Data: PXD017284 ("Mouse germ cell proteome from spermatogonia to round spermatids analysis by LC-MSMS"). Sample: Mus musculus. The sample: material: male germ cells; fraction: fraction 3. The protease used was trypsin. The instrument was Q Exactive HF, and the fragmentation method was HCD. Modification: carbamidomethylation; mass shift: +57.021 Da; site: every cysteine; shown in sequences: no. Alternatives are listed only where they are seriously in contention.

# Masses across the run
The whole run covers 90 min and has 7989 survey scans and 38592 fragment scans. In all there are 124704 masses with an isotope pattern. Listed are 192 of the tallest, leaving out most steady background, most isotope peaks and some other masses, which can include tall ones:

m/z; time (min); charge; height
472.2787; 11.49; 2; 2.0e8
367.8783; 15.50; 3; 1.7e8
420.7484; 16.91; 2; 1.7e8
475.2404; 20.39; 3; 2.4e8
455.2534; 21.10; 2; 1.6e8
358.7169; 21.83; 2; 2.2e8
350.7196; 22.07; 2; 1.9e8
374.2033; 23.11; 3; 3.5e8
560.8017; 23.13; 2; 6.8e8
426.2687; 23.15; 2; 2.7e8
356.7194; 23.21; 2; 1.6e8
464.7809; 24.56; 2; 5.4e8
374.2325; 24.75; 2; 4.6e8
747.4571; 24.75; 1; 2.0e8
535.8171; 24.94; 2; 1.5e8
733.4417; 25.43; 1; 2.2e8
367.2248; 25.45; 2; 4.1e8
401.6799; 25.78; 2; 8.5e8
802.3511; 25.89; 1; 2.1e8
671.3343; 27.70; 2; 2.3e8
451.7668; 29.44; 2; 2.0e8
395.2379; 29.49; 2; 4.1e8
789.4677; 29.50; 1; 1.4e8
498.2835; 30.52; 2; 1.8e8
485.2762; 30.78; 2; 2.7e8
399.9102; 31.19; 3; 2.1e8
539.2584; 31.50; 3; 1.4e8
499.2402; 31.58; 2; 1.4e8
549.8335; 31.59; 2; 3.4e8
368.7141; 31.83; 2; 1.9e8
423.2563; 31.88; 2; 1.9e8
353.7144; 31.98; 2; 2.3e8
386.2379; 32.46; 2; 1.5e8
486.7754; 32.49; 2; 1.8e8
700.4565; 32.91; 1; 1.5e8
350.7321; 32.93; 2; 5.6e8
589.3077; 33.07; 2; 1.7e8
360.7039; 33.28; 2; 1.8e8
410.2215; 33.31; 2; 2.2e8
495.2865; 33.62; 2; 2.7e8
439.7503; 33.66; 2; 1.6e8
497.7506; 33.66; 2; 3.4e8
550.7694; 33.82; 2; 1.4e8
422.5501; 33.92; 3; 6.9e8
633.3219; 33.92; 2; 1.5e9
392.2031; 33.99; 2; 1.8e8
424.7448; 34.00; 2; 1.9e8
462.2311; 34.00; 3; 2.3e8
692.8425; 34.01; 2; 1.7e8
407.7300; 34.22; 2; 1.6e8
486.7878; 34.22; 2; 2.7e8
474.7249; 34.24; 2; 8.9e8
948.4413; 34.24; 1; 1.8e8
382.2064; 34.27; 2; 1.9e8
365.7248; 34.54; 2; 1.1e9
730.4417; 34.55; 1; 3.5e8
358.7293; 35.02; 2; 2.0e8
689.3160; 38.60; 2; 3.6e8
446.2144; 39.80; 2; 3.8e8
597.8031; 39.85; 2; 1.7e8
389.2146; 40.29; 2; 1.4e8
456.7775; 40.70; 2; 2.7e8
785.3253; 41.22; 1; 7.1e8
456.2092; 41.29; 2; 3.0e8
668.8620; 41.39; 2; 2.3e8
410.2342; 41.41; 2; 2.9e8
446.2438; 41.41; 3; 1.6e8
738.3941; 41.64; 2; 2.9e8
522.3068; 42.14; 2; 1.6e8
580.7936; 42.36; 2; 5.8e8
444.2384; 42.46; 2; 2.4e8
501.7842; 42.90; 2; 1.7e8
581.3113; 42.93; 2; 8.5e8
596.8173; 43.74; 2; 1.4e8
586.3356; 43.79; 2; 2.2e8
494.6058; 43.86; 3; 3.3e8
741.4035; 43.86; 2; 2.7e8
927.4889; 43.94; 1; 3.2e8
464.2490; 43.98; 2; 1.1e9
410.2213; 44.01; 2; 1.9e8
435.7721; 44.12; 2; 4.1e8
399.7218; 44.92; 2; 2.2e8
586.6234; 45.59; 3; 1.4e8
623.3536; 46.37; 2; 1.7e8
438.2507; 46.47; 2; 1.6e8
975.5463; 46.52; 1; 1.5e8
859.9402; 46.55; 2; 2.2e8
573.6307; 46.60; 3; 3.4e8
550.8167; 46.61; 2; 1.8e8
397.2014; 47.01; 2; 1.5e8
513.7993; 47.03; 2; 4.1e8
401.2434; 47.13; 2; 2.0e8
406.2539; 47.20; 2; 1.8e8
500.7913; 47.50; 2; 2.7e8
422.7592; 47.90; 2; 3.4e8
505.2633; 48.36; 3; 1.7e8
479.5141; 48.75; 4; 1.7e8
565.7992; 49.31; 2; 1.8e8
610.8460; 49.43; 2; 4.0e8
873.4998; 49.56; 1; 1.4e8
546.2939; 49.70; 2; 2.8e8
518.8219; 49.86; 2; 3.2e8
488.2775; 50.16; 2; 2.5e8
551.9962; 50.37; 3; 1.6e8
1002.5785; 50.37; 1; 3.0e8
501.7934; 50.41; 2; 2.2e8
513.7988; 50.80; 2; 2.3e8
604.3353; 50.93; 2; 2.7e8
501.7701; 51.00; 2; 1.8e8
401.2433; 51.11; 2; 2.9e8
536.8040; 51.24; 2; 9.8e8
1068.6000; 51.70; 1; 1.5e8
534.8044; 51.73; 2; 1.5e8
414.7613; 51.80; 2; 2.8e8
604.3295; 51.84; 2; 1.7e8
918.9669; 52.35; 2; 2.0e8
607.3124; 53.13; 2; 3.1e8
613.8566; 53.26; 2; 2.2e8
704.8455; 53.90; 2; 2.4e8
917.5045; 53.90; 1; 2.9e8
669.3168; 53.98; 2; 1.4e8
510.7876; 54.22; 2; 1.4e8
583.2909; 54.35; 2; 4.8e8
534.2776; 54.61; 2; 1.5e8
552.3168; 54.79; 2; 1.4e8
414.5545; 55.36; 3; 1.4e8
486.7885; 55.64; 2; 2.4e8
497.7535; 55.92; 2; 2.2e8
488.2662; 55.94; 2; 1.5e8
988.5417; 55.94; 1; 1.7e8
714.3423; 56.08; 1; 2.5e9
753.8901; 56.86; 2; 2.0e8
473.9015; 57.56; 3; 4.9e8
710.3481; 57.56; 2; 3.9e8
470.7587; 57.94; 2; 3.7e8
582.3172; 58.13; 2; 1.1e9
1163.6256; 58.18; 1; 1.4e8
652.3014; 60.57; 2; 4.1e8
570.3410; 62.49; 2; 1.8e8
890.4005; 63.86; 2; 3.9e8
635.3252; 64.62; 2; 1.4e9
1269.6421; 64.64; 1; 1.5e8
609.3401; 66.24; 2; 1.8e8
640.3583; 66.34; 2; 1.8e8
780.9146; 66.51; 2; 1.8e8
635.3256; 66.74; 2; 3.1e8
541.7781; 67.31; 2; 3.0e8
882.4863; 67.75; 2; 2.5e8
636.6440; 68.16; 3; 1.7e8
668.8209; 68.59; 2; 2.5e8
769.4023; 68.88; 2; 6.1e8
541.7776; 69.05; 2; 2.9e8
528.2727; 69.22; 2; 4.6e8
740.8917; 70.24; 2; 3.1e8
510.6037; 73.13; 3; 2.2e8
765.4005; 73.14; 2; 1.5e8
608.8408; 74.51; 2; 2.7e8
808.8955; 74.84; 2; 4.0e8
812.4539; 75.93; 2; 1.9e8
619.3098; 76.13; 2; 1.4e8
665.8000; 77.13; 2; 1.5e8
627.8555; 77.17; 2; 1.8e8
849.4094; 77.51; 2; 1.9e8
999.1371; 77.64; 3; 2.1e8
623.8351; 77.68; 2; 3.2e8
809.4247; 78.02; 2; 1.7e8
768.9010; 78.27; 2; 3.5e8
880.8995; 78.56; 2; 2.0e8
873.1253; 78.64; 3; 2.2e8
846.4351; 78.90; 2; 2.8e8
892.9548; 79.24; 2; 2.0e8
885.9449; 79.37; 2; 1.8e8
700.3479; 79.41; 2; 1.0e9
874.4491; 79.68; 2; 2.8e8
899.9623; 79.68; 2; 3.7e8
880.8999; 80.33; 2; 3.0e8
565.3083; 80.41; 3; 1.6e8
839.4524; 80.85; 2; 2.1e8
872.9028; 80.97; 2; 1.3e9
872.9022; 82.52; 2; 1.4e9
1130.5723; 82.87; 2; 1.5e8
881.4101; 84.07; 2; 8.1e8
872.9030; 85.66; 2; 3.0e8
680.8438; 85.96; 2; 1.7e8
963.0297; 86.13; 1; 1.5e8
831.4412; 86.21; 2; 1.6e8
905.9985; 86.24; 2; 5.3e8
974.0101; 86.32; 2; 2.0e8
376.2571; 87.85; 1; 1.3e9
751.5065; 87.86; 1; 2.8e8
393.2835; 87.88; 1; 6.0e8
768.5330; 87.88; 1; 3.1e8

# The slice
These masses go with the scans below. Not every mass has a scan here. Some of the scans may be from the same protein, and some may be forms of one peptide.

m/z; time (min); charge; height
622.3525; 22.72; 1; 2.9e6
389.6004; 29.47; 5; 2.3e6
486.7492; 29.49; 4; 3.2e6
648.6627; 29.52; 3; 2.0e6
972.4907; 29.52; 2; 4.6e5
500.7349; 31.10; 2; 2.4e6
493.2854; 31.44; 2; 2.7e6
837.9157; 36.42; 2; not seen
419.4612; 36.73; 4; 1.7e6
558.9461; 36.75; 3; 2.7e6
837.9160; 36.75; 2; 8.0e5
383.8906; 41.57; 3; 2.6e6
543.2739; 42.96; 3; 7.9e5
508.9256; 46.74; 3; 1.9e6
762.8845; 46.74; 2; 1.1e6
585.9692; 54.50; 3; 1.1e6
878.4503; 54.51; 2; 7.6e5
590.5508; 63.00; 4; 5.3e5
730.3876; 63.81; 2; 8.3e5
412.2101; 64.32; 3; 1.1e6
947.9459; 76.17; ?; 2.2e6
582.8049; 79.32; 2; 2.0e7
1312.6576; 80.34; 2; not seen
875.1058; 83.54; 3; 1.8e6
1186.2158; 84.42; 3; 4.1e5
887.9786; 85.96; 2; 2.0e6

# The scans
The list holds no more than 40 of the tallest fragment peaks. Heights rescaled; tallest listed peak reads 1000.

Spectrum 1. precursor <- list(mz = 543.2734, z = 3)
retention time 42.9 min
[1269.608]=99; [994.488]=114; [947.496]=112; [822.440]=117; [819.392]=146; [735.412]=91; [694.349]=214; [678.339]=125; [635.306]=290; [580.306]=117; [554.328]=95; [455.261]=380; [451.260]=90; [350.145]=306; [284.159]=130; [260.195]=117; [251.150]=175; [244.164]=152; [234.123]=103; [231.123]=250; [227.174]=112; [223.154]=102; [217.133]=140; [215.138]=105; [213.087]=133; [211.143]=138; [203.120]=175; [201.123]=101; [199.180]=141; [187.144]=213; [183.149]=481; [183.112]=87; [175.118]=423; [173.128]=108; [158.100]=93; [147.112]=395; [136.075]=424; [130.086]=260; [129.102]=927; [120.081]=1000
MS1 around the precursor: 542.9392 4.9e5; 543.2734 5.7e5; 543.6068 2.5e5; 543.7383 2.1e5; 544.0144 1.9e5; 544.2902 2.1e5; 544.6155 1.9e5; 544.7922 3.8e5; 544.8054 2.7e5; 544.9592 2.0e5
Labelled peaks: y1 +R 175.118 | y3 +LY 451.260 | y4 +E 580.306 | y5 +N 694.349 | y6 +K 822.440 | y8 +GD 994.488 | y11 +SST 1269.608 | y11^2+ 635.306 | a2 217.133 | immonium F 120.081 | immonium Y 136.075
Plausible peptides: {"FPISSTGDKNELYR via the M+1 peak": "99%"}
Protein: Testis-expressed protein 15 (Tex15, F8VPN2)

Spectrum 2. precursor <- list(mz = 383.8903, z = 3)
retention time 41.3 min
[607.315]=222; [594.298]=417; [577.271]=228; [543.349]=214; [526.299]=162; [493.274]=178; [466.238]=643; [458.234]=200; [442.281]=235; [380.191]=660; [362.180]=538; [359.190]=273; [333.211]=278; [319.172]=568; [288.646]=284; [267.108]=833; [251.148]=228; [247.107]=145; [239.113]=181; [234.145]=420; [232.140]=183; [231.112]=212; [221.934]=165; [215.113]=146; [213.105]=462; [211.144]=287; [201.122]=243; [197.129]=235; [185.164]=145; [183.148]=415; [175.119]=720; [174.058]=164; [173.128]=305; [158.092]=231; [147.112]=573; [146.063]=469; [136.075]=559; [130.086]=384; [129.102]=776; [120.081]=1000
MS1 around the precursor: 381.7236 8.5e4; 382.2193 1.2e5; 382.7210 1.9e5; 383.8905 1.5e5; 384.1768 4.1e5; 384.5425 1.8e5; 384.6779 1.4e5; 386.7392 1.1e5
Labelled peaks: y1 +K 147.112 | y2 +S 234.145 | y3 +V 333.211 | y5 +PL 543.349 | y8^2+ +ILN 442.281 | b2 +HE 267.108 | b3 +I 380.191 | b4 +L 493.274 | b5 +N 607.315 | y1-H2O 129.102 | y1-NH3 130.086 | b3-H2O 362.180 | a2 239.113
Plausible peptides: {"HEILNPLVSK": "99%"}
Protein: Serine/threonine-protein phosphatase 4 regulatory subunit 4 (Ppp4r4, Q8C0Y0)

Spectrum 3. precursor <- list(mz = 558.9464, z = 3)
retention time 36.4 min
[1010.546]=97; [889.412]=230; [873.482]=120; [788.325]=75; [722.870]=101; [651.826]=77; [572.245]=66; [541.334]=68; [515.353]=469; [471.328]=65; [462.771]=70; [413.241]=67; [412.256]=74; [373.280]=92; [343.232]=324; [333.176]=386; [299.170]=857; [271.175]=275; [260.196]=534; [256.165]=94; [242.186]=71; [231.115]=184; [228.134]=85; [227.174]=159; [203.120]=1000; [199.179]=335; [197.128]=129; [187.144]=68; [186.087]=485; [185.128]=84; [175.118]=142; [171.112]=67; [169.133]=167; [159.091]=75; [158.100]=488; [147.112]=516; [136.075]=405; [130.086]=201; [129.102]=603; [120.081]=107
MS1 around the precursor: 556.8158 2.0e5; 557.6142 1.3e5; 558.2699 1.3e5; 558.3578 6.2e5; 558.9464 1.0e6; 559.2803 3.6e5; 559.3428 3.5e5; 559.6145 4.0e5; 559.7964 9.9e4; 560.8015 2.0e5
Labelled peaks: y1 +K 147.112 | y3 +PV 343.232 | y4 +K 471.328 | y7 +SEW 873.482 | y8 +H 1010.546 | y10^2+ +YE 651.826 | y12^2+ +AA 722.870 | b2 +MV 231.115 | y1-H2O 129.102 | y1-NH3 130.086 | a2 203.120 | immonium Y 136.075 | immonium W 159.091
Plausible peptides: {"MVAAYEHSEWKPVK": "99%"}
Protein: RING finger protein 17 (Rnf17, Q99MV7)

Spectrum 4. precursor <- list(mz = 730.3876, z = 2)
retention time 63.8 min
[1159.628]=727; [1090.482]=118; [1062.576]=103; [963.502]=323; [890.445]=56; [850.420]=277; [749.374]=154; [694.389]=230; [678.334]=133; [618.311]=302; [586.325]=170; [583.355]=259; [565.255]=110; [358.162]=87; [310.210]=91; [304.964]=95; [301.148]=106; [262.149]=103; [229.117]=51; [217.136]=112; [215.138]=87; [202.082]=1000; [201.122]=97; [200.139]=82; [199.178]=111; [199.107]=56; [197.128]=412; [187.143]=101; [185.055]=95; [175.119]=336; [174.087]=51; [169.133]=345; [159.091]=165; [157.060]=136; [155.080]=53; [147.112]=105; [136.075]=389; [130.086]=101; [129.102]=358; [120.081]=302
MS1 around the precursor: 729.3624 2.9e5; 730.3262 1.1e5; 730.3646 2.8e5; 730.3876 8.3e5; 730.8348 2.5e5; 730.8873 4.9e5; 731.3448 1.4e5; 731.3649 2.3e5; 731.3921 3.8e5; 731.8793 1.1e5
Labelled peaks: y1 +R 175.119 | y2 +S 262.149 | y5 +SSE 565.255 | y6 +L 678.334 | y7 +A 749.374 | y8 +T 850.420 | y9 +L 963.502 | y10 +V 1062.576 | y11 +P 1159.628 | b2 +SN 202.082 | b3 +V 301.148 | b2-NH3 185.055 | a2 174.087 | internal VP-CO 169.133 | internal LT-CO 187.143 | internal VP 197.128 | internal LS 201.122 | internal LT 215.138 | internal PVL 310.210
Plausible peptides: {"SNVPVLTALSSESR": "99%"}
Protein: Testis-expressed protein 15 (Tex15, F8VPN2)

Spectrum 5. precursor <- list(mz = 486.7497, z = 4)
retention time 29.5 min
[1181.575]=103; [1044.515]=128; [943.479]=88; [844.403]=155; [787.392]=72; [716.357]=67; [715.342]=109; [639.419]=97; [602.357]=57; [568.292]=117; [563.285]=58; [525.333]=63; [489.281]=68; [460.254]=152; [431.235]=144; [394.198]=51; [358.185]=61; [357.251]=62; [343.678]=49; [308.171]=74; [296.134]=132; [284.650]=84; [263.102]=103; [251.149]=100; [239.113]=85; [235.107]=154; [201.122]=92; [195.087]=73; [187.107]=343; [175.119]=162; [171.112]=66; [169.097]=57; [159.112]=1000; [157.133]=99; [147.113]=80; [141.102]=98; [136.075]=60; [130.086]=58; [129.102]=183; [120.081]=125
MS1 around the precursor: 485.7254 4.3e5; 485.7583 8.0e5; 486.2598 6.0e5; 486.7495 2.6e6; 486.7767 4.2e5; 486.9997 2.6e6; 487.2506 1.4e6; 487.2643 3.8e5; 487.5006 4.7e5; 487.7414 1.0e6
Labelled peaks: y1 +R 175.119 | y3 +QQ 431.235 | y4 +H 568.292 | y4^2+ 284.650 | y5^2+ +F 358.185 | y6 +E 844.403 | y7 +V 943.479 | y8 +T 1044.515 | y9 +H 1181.575 | y11^2+ +HL 716.357 | b2 +SV 187.107 | b2-H2O 169.097 | a2 159.112 | internal VA 171.112 | internal GH 195.087 | internal TV 201.122 | internal HT 239.113 | internal HL 251.149 | internal TGH 296.134 | internal GHL 308.171 | immonium F 120.081
Plausible peptides: {"SVAPTGHLHTVEFHQQR": "99%"}
Protein: tRNA (adenine(58)-N(1))-methyltransferase catalytic subunit TRMT61A (Trmt61a, Q80XC2)

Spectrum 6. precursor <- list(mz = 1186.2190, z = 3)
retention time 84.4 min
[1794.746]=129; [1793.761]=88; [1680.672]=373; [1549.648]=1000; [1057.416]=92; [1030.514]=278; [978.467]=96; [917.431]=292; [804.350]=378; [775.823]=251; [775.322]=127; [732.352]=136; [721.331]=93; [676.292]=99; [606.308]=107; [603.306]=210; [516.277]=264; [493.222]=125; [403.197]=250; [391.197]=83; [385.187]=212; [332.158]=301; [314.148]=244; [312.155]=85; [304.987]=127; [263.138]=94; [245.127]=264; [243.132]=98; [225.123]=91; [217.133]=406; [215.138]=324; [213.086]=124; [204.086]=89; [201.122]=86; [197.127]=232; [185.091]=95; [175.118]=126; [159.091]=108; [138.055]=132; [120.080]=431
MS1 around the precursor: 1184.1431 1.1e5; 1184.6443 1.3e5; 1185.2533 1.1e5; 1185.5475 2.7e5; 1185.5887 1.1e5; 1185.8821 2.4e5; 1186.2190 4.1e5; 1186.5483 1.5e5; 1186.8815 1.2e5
Labelled peaks: y3 +CWK 493.222 | y4 +L 606.308 | y5 +D 721.331 | y7 +EK 978.467 | y12 1549.648 | y12^2+ 775.322 | y13 +M 1680.672 | y14 +L 1793.761 | b2 +EI 243.132 | b7 732.352 | b2-H2O 225.123 | b3-H2O 312.155 | a2 215.138 | internal SP 185.091 | internal IS 201.122 | internal PD 213.086 | internal PF-CO 217.133 | internal PF 245.127 | internal SPF-H2O 314.148 | internal SPF 332.158 | internal PFSA 403.197 | internal PFSAL 516.277 | internal PDSTFQ 676.292 | immonium F 120.080 | immonium W 159.091 | y12^2+ isotope 775.823
Plausible peptides: {"EISPFSALPDSTFQQILMPDEDDEKDLCWK via the M+2 peak": "90%"}
Protein: F-box only protein 30 (Fbxo30, Q8BJL1)

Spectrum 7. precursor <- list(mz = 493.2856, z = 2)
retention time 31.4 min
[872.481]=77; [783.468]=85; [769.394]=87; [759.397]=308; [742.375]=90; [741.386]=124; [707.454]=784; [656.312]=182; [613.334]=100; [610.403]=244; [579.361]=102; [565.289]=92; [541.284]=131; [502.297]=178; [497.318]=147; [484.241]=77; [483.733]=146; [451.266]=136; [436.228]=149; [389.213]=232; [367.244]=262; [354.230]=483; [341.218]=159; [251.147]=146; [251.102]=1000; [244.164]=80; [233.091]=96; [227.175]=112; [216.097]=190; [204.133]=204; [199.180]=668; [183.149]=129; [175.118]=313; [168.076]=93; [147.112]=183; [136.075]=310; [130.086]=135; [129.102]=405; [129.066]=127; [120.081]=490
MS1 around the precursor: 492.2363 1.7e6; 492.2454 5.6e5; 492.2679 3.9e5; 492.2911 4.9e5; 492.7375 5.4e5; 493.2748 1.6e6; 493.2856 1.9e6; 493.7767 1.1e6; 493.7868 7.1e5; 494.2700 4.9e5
Labelled peaks: y1 +K 147.112 | y2 +G 204.133 | y4 +GQ 389.213 | y5 +L 502.297 | y7 +EQ 759.397 | y8 +I 872.481 | b2 +LI 227.175 | y1-H2O 129.102 | y1-NH3 130.086 | y6-NH3 613.334 | y7-H2O 741.386 | y7-NH3 742.375 | a2 199.180
Plausible peptides: {"LIEQLGQGK": "99%"}
Protein: Serine/threonine-protein phosphatase 4 regulatory subunit 4 (Ppp4r4, Q8C0Y0)

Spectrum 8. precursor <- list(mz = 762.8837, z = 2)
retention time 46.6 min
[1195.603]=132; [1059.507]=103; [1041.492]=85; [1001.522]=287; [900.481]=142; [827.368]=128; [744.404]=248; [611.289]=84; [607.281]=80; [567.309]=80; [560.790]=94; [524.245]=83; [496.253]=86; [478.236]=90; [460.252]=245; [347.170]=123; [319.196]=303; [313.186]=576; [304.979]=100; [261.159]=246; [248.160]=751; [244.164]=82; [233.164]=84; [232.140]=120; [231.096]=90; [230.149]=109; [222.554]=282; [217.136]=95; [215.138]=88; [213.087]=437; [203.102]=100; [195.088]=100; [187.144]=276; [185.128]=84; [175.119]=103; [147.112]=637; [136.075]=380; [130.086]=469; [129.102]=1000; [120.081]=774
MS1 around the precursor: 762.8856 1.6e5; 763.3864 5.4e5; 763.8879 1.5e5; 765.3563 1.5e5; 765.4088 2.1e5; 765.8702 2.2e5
Labelled peaks: y1 +K 147.112 | y2 +T 248.160 | y3 +A 319.196 | y5 +TF 567.309 | y8 +GYL 900.481 | y9 +T 1001.522 | y11 +GH 1195.603 | b2 +ET 231.096 | b5 +VGH 524.245 | b10 1059.507 | y1-H2O 129.102 | y1-NH3 130.086 | y2-H2O 230.149 | y10-H2O^2+ 560.790 | b2-H2O 213.087 | b6-H2O 607.281 | b8-H2O 827.368 | b10-H2O 1041.492 | a2 203.102 | internal LT-CO 187.144 | internal GH 195.088 | internal LT 215.138 | immonium F 120.081 | immonium Y 136.075
Plausible peptides: {"ETVGHTGYLTFATK": "99%"}
Protein: tRNA (adenine(58)-N(1))-methyltransferase catalytic subunit TRMT61A (Trmt61a, Q80XC2)

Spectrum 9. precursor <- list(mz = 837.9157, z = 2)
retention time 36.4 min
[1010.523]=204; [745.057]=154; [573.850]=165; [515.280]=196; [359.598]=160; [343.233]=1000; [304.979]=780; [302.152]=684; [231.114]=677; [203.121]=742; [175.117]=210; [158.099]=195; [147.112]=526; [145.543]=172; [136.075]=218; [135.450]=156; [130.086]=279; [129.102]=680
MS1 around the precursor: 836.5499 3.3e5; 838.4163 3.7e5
The same neutral mass as scan 3, at another charge and at about the same time. Recurring here: scan 3's b2, y1, y3 and y8.
Labelled peaks: y1 +K 147.112 | y3 +PV 343.233 | y8 1010.523 | b2 +MV 231.114 | b3 +A 302.152 | y1-H2O 129.102 | y1-NH3 130.086 | a2 203.121 | immonium Y 136.075
Plausible peptides: {"MVAAYEHSEWKPVK": "90%"}
Protein: RING finger protein 17 (Rnf17, Q99MV7)

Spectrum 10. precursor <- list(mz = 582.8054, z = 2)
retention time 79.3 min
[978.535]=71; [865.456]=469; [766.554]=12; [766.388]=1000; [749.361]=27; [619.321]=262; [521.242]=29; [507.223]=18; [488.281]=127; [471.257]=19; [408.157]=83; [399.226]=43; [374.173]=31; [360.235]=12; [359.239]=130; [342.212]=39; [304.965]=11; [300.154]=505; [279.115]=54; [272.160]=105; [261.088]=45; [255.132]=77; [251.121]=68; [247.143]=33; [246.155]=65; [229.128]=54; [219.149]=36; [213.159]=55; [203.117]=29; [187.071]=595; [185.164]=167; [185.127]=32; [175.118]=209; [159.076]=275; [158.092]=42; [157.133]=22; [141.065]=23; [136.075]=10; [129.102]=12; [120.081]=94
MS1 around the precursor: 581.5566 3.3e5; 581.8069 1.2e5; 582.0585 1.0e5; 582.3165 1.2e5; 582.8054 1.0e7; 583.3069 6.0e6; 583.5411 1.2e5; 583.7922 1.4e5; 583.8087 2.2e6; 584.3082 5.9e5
Labelled peaks: y1 +R 175.118 | y2 +A 246.155 | y3 +L 359.239 | y4 +E 488.281 | y5 +M 619.321 | y6 +F 766.388 | y7 +V 865.456 | y8 +L 978.535 | b2 +DA 187.071 | b3 +L 300.154 | b4 +V 399.226 | y1-NH3 158.092 | y2-NH3 229.128 | y3-NH3 342.212 | y4-NH3 471.257 | y6-NH3 749.361 | a2 159.076 | a3 272.160 | internal AL-CO 157.133 | internal AL 185.127 | internal LV-CO 185.164 | internal LV 213.159 | internal VF-CO 219.149 | internal VF 247.143 | internal FM-CO 251.121 | internal ME 261.088 | internal FM 279.115 | internal MEL 374.173 | internal FME 408.157 | internal VFME 507.223 | internal FMEL 521.242 | immonium F 120.081
Plausible peptides: {"DALVFMELAR": "99%"}
Protein: RING finger protein 17 (Rnf17, Q99MV7)

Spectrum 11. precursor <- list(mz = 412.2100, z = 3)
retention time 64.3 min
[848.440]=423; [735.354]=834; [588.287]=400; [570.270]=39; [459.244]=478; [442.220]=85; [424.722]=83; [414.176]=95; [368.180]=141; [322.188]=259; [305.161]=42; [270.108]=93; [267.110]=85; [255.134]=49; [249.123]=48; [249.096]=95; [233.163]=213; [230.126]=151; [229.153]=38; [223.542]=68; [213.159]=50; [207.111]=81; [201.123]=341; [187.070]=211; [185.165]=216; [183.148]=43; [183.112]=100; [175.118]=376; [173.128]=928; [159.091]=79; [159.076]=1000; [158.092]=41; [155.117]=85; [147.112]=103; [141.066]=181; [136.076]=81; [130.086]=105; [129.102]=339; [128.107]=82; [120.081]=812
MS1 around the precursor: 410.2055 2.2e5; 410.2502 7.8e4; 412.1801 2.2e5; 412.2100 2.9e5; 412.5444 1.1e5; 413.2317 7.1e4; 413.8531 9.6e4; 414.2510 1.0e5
Labelled peaks: y1 +R 175.118 | y2 +F 322.188 | y3 +H 459.244 | y3^2+ 230.126 | y4 +E 588.287 | y5 +F 735.354 | y5^2+ 368.180 | y6 +I 848.440 | y6^2+ 424.722 | b2 +DA 187.070 | y1-NH3 158.092 | y2-NH3 305.161 | y3-NH3 442.220 | b3-H2O 270.108 | a2 159.076 | internal TV-CO 173.128 | internal TV-H2O 183.112 | internal VI-CO 185.165 | internal TV 201.123 | internal VI 213.159 | internal EH-H2O 249.096 | internal EH 267.110 | internal FEH 414.176 | immonium F 120.081
Plausible peptides: {"DATVIFEHFR": "99%"}
Protein: Testis-expressed protein 15 (Tex15, F8VPN2)

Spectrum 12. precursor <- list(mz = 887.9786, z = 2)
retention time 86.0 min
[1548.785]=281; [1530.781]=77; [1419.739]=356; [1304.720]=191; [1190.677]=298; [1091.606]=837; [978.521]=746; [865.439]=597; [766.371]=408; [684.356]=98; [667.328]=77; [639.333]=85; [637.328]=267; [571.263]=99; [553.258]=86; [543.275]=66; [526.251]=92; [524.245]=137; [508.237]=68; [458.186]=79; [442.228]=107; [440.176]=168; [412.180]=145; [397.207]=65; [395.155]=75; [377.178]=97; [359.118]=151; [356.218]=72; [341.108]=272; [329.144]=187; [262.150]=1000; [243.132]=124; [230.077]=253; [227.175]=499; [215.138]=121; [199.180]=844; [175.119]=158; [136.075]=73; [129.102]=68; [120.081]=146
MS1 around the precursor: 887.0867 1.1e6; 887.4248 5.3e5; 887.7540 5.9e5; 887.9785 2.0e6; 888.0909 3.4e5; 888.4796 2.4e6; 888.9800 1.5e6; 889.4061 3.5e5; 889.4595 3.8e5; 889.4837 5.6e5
Labelled peaks: y1 +R 175.119 | y2 +S 262.150 | y3 +D 377.178 | y4 +F 524.245 | y5 +L 637.328 | y6 +E 766.371 | y7 +V 865.439 | y8 +L 978.521 | y9 +L 1091.606 | y10 +V 1190.677 | y11 +N 1304.720 | y12 +N(+0.98) 1419.739 | y13 +E 1548.785 | b2 +IL 227.175 | b3 +E 356.218 | b6 +N(+0.98)NV 684.356 | y13-H2O 1530.781 | b6-NH3 667.328 | a2 199.180 | internal LE-CO 215.138 | internal N(+0.98)N 230.077 | internal LE 243.132 | internal N(+0.98)NV 329.144 | internal EN(+0.98)N-H2O 341.108 | internal EN(+0.98)N 359.118 | internal N(+0.98)NVL 442.228 | internal EN(+0.98)NV 458.186 | immonium F 120.081
Plausible peptides: {"ILEN(+0.98)NVLLVELFDSR": "99%"}
Protein: RING finger protein 17 (Rnf17, Q99MV7)

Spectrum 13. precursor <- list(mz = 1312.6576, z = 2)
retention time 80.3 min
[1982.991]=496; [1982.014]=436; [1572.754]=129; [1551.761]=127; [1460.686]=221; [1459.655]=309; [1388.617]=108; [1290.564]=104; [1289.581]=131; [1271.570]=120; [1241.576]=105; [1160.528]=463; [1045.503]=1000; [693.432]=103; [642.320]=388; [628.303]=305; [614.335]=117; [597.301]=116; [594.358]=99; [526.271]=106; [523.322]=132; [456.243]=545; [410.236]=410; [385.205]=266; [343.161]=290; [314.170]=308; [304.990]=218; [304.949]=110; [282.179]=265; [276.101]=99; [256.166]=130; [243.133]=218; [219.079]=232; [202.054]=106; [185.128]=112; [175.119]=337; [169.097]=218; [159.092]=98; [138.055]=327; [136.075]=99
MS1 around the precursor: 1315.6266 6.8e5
Labelled peaks: y5 628.303 | y10 1045.503 | y11 +N(+0.98) 1160.528 | y12 +E 1289.581 | y13 +V 1388.617 | y14 +A 1459.655 | y15 +I 1572.754 | y19 1982.014 | b3 +AAL 256.166 | b4 +E 385.205 | b5 +A 456.243 | b6 +W 642.320 | y12-H2O 1271.570 | internal PA 169.097 | internal AL 185.128 | internal LE 243.133 | internal PAL 282.179 | internal ALE 314.170 | internal PALQ 410.236 | internal PALQI 523.322 | internal PALQIA 594.358 | immonium W 159.092
Plausible peptides: {"AALEAWPALQIAVEN(+0.98)GFGGVHSQEK via the M+1 peak": "85%"}
Protein: Pre-rRNA-processing protein TSR2 homolog (Tsr2, Q8C8T8)

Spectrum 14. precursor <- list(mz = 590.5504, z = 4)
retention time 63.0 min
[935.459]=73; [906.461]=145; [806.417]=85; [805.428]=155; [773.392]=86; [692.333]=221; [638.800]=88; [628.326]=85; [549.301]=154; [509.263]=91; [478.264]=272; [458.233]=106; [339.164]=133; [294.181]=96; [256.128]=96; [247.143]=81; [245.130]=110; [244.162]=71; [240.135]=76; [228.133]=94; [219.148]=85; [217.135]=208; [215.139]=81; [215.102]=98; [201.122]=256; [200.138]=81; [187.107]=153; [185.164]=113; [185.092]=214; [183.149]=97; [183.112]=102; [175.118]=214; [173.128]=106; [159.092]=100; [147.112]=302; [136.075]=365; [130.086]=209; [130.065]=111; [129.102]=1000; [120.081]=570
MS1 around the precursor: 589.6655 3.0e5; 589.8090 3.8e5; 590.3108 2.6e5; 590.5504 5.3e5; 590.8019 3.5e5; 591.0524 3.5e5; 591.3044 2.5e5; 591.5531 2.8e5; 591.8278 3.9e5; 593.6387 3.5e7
Labelled peaks: y1 +K 147.112 | y2 +F 294.181 | y4 +PS 478.264 | y5 +A 549.301 | y7 +SH 773.392 | y9^2+ +PF 509.263 | y12^2+ +N(+0.98)GS 638.800 | b6 628.326 | y1-H2O 129.102 | y1-NH3 130.086 | internal APS 256.128 | immonium F 120.081
Plausible peptides: {"KVDLGDLKDVN(+0.98)GSPFSHAPSFK": "85%"}
Protein: F-box only protein 30 (Fbxo30, Q8BJL1)

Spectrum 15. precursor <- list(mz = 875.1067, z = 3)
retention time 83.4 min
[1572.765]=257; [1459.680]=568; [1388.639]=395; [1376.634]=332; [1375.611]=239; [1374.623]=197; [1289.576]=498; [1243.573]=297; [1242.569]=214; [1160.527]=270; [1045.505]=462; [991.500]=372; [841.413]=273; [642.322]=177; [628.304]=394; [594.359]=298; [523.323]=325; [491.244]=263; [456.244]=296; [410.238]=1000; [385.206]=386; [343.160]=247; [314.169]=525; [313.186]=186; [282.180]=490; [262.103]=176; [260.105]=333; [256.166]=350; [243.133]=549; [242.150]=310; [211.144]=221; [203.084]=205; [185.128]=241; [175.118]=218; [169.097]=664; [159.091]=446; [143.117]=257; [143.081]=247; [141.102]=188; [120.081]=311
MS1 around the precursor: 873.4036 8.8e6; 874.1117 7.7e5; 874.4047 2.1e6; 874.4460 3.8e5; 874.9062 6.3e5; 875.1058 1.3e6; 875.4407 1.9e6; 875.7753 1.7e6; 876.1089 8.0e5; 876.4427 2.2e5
Labelled peaks: y4 491.244 | y5 +H 628.304 | y8 +GGV 841.413 | y10 +GF 1045.505 | y11 +N(+0.98) 1160.527 | y12 +E 1289.576 | y13 +V 1388.639 | y14 +A 1459.680 | y15 +I 1572.765 | y19^2+ 991.500 | b2 +AA 143.081 | b3 +L 256.166 | b4 +E 385.206 | b5 +A 456.244 | b6 +W 642.322 | internal PA-CO 141.102 | internal PA 169.097 | internal AL 185.128 | internal LQ 242.150 | internal LE 243.133 | internal PAL 282.180 | internal ALQ 313.186 | internal ALE 314.169 | internal PALQ 410.238 | internal PALQI 523.323 | internal PALQIA 594.359 | immonium F 120.081 | immonium W 159.091
Plausible peptides: {"AALEAWPALQIAVEN(+0.98)GFGGVHSQEK": "99%"}
Protein: Pre-rRNA-processing protein TSR2 homolog (Tsr2, Q8C8T8)

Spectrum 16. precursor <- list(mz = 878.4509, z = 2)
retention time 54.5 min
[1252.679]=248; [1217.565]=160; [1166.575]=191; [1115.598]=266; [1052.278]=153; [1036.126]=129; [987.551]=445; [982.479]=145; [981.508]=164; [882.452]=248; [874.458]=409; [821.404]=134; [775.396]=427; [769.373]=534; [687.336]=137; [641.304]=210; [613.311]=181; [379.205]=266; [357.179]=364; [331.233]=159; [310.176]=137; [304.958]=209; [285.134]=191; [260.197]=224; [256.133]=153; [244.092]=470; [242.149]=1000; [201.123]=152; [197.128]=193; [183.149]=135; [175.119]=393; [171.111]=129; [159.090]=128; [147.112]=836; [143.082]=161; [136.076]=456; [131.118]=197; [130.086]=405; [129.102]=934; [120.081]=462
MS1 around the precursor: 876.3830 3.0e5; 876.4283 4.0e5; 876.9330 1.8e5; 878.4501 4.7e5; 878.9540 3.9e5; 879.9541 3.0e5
Labelled peaks: y1 +K 147.112 | y2 +L 260.197 | y3 +A 331.233 | y7 775.396 | y8 +V 874.458 | y9 +L 987.551 | y10 +Q 1115.598 | y11 +H 1252.679 | b2 +LQ 242.149 | b3 +D 357.179 | b5 +FH 641.304 | b6 +Q 769.373 | b7 +L 882.452 | b8 +V 981.508 | y1-H2O 129.102 | y1-NH3 130.086 | a5 613.311 | internal QD 244.092 | internal FH 285.134 | immonium F 120.081
Plausible peptides: {"LQDFHQLVNENSALK": "99%"}
Protein: Testis-expressed protein 15 (Tex15, F8VPN2)

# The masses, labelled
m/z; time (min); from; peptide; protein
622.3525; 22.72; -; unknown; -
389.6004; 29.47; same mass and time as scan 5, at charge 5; SVAPTGHLHTVEFHQQR; Trmt61a
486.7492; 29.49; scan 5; SVAPTGHLHTVEFHQQR; Trmt61a
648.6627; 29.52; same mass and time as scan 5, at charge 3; SVAPTGHLHTVEFHQQR; Trmt61a
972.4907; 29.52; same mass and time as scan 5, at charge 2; SVAPTGHLHTVEFHQQR; Trmt61a
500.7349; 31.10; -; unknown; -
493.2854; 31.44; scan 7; LIEQLGQGK; Ppp4r4
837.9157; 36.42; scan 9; MVAAYEHSEWKPVK; Rnf17
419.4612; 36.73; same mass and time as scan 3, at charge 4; MVAAYEHSEWKPVK; Rnf17
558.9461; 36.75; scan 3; MVAAYEHSEWKPVK; Rnf17
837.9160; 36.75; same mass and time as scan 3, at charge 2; MVAAYEHSEWKPVK; Rnf17
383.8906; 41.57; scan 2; HEILNPLVSK; Ppp4r4
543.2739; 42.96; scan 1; FPISSTGDKNELYR via the M+1 peak; Tex15
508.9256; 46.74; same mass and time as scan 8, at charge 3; ETVGHTGYLTFATK; Trmt61a
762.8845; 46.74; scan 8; ETVGHTGYLTFATK; Trmt61a
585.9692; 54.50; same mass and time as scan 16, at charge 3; LQDFHQLVNENSALK; Tex15
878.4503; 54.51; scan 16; LQDFHQLVNENSALK; Tex15
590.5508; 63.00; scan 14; KVDLGDLKDVN(+0.98)GSPFSHAPSFK; Fbxo30
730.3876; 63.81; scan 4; SNVPVLTALSSESR; Tex15
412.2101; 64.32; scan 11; DATVIFEHFR; Tex15
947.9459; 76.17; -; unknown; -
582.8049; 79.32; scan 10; DALVFMELAR; Rnf17
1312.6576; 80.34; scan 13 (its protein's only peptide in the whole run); AALEAWPALQIAVEN(+0.98)GFGGVHSQEK via the M+1 peak; Tsr2 (rests on one peptide)
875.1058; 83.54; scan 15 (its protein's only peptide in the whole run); AALEAWPALQIAVEN(+0.98)GFGGVHSQEK; Tsr2 (rests on one peptide)
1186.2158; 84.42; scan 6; EISPFSALPDSTFQQILMPDEDDEKDLCWK via the M+2 peak; Fbxo30
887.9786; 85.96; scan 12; ILEN(+0.98)NVLLVELFDSR; Rnf17

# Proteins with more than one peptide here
- Scans 1, 4, 11 and 16: 4 peptides of Testis-expressed protein 15 (Tex15, F8VPN2). These scans cover residues 30-39, 293-306, 434-447 and 762-776 of its 2785 residues.
- Scans 2 and 7: 2 peptides of Serine/threonine-protein phosphatase 4 regulatory subunit 4 (Ppp4r4, Q8C0Y0). These scans cover residues 173-182 and 572-580 of its 875 residues.
- Scans 3, 9, 10 and 12: 3 peptides of RING finger protein 17 (Rnf17, Q99MV7). These scans cover residues 666-675, 853-867 and 972-985 of its 1640 residues.
- Scans 5 and 8: 2 peptides of tRNA (adenine(58)-N(1))-methyltransferase catalytic subunit TRMT61A (Trmt61a, Q80XC2). These scans cover residues 124-140 and 274-287 of its 290 residues.
- Scans 6 and 14: 2 peptides of F-box only protein 30 (Fbxo30, Q8BJL1). These scans cover residues 341-392 of its 746 residues.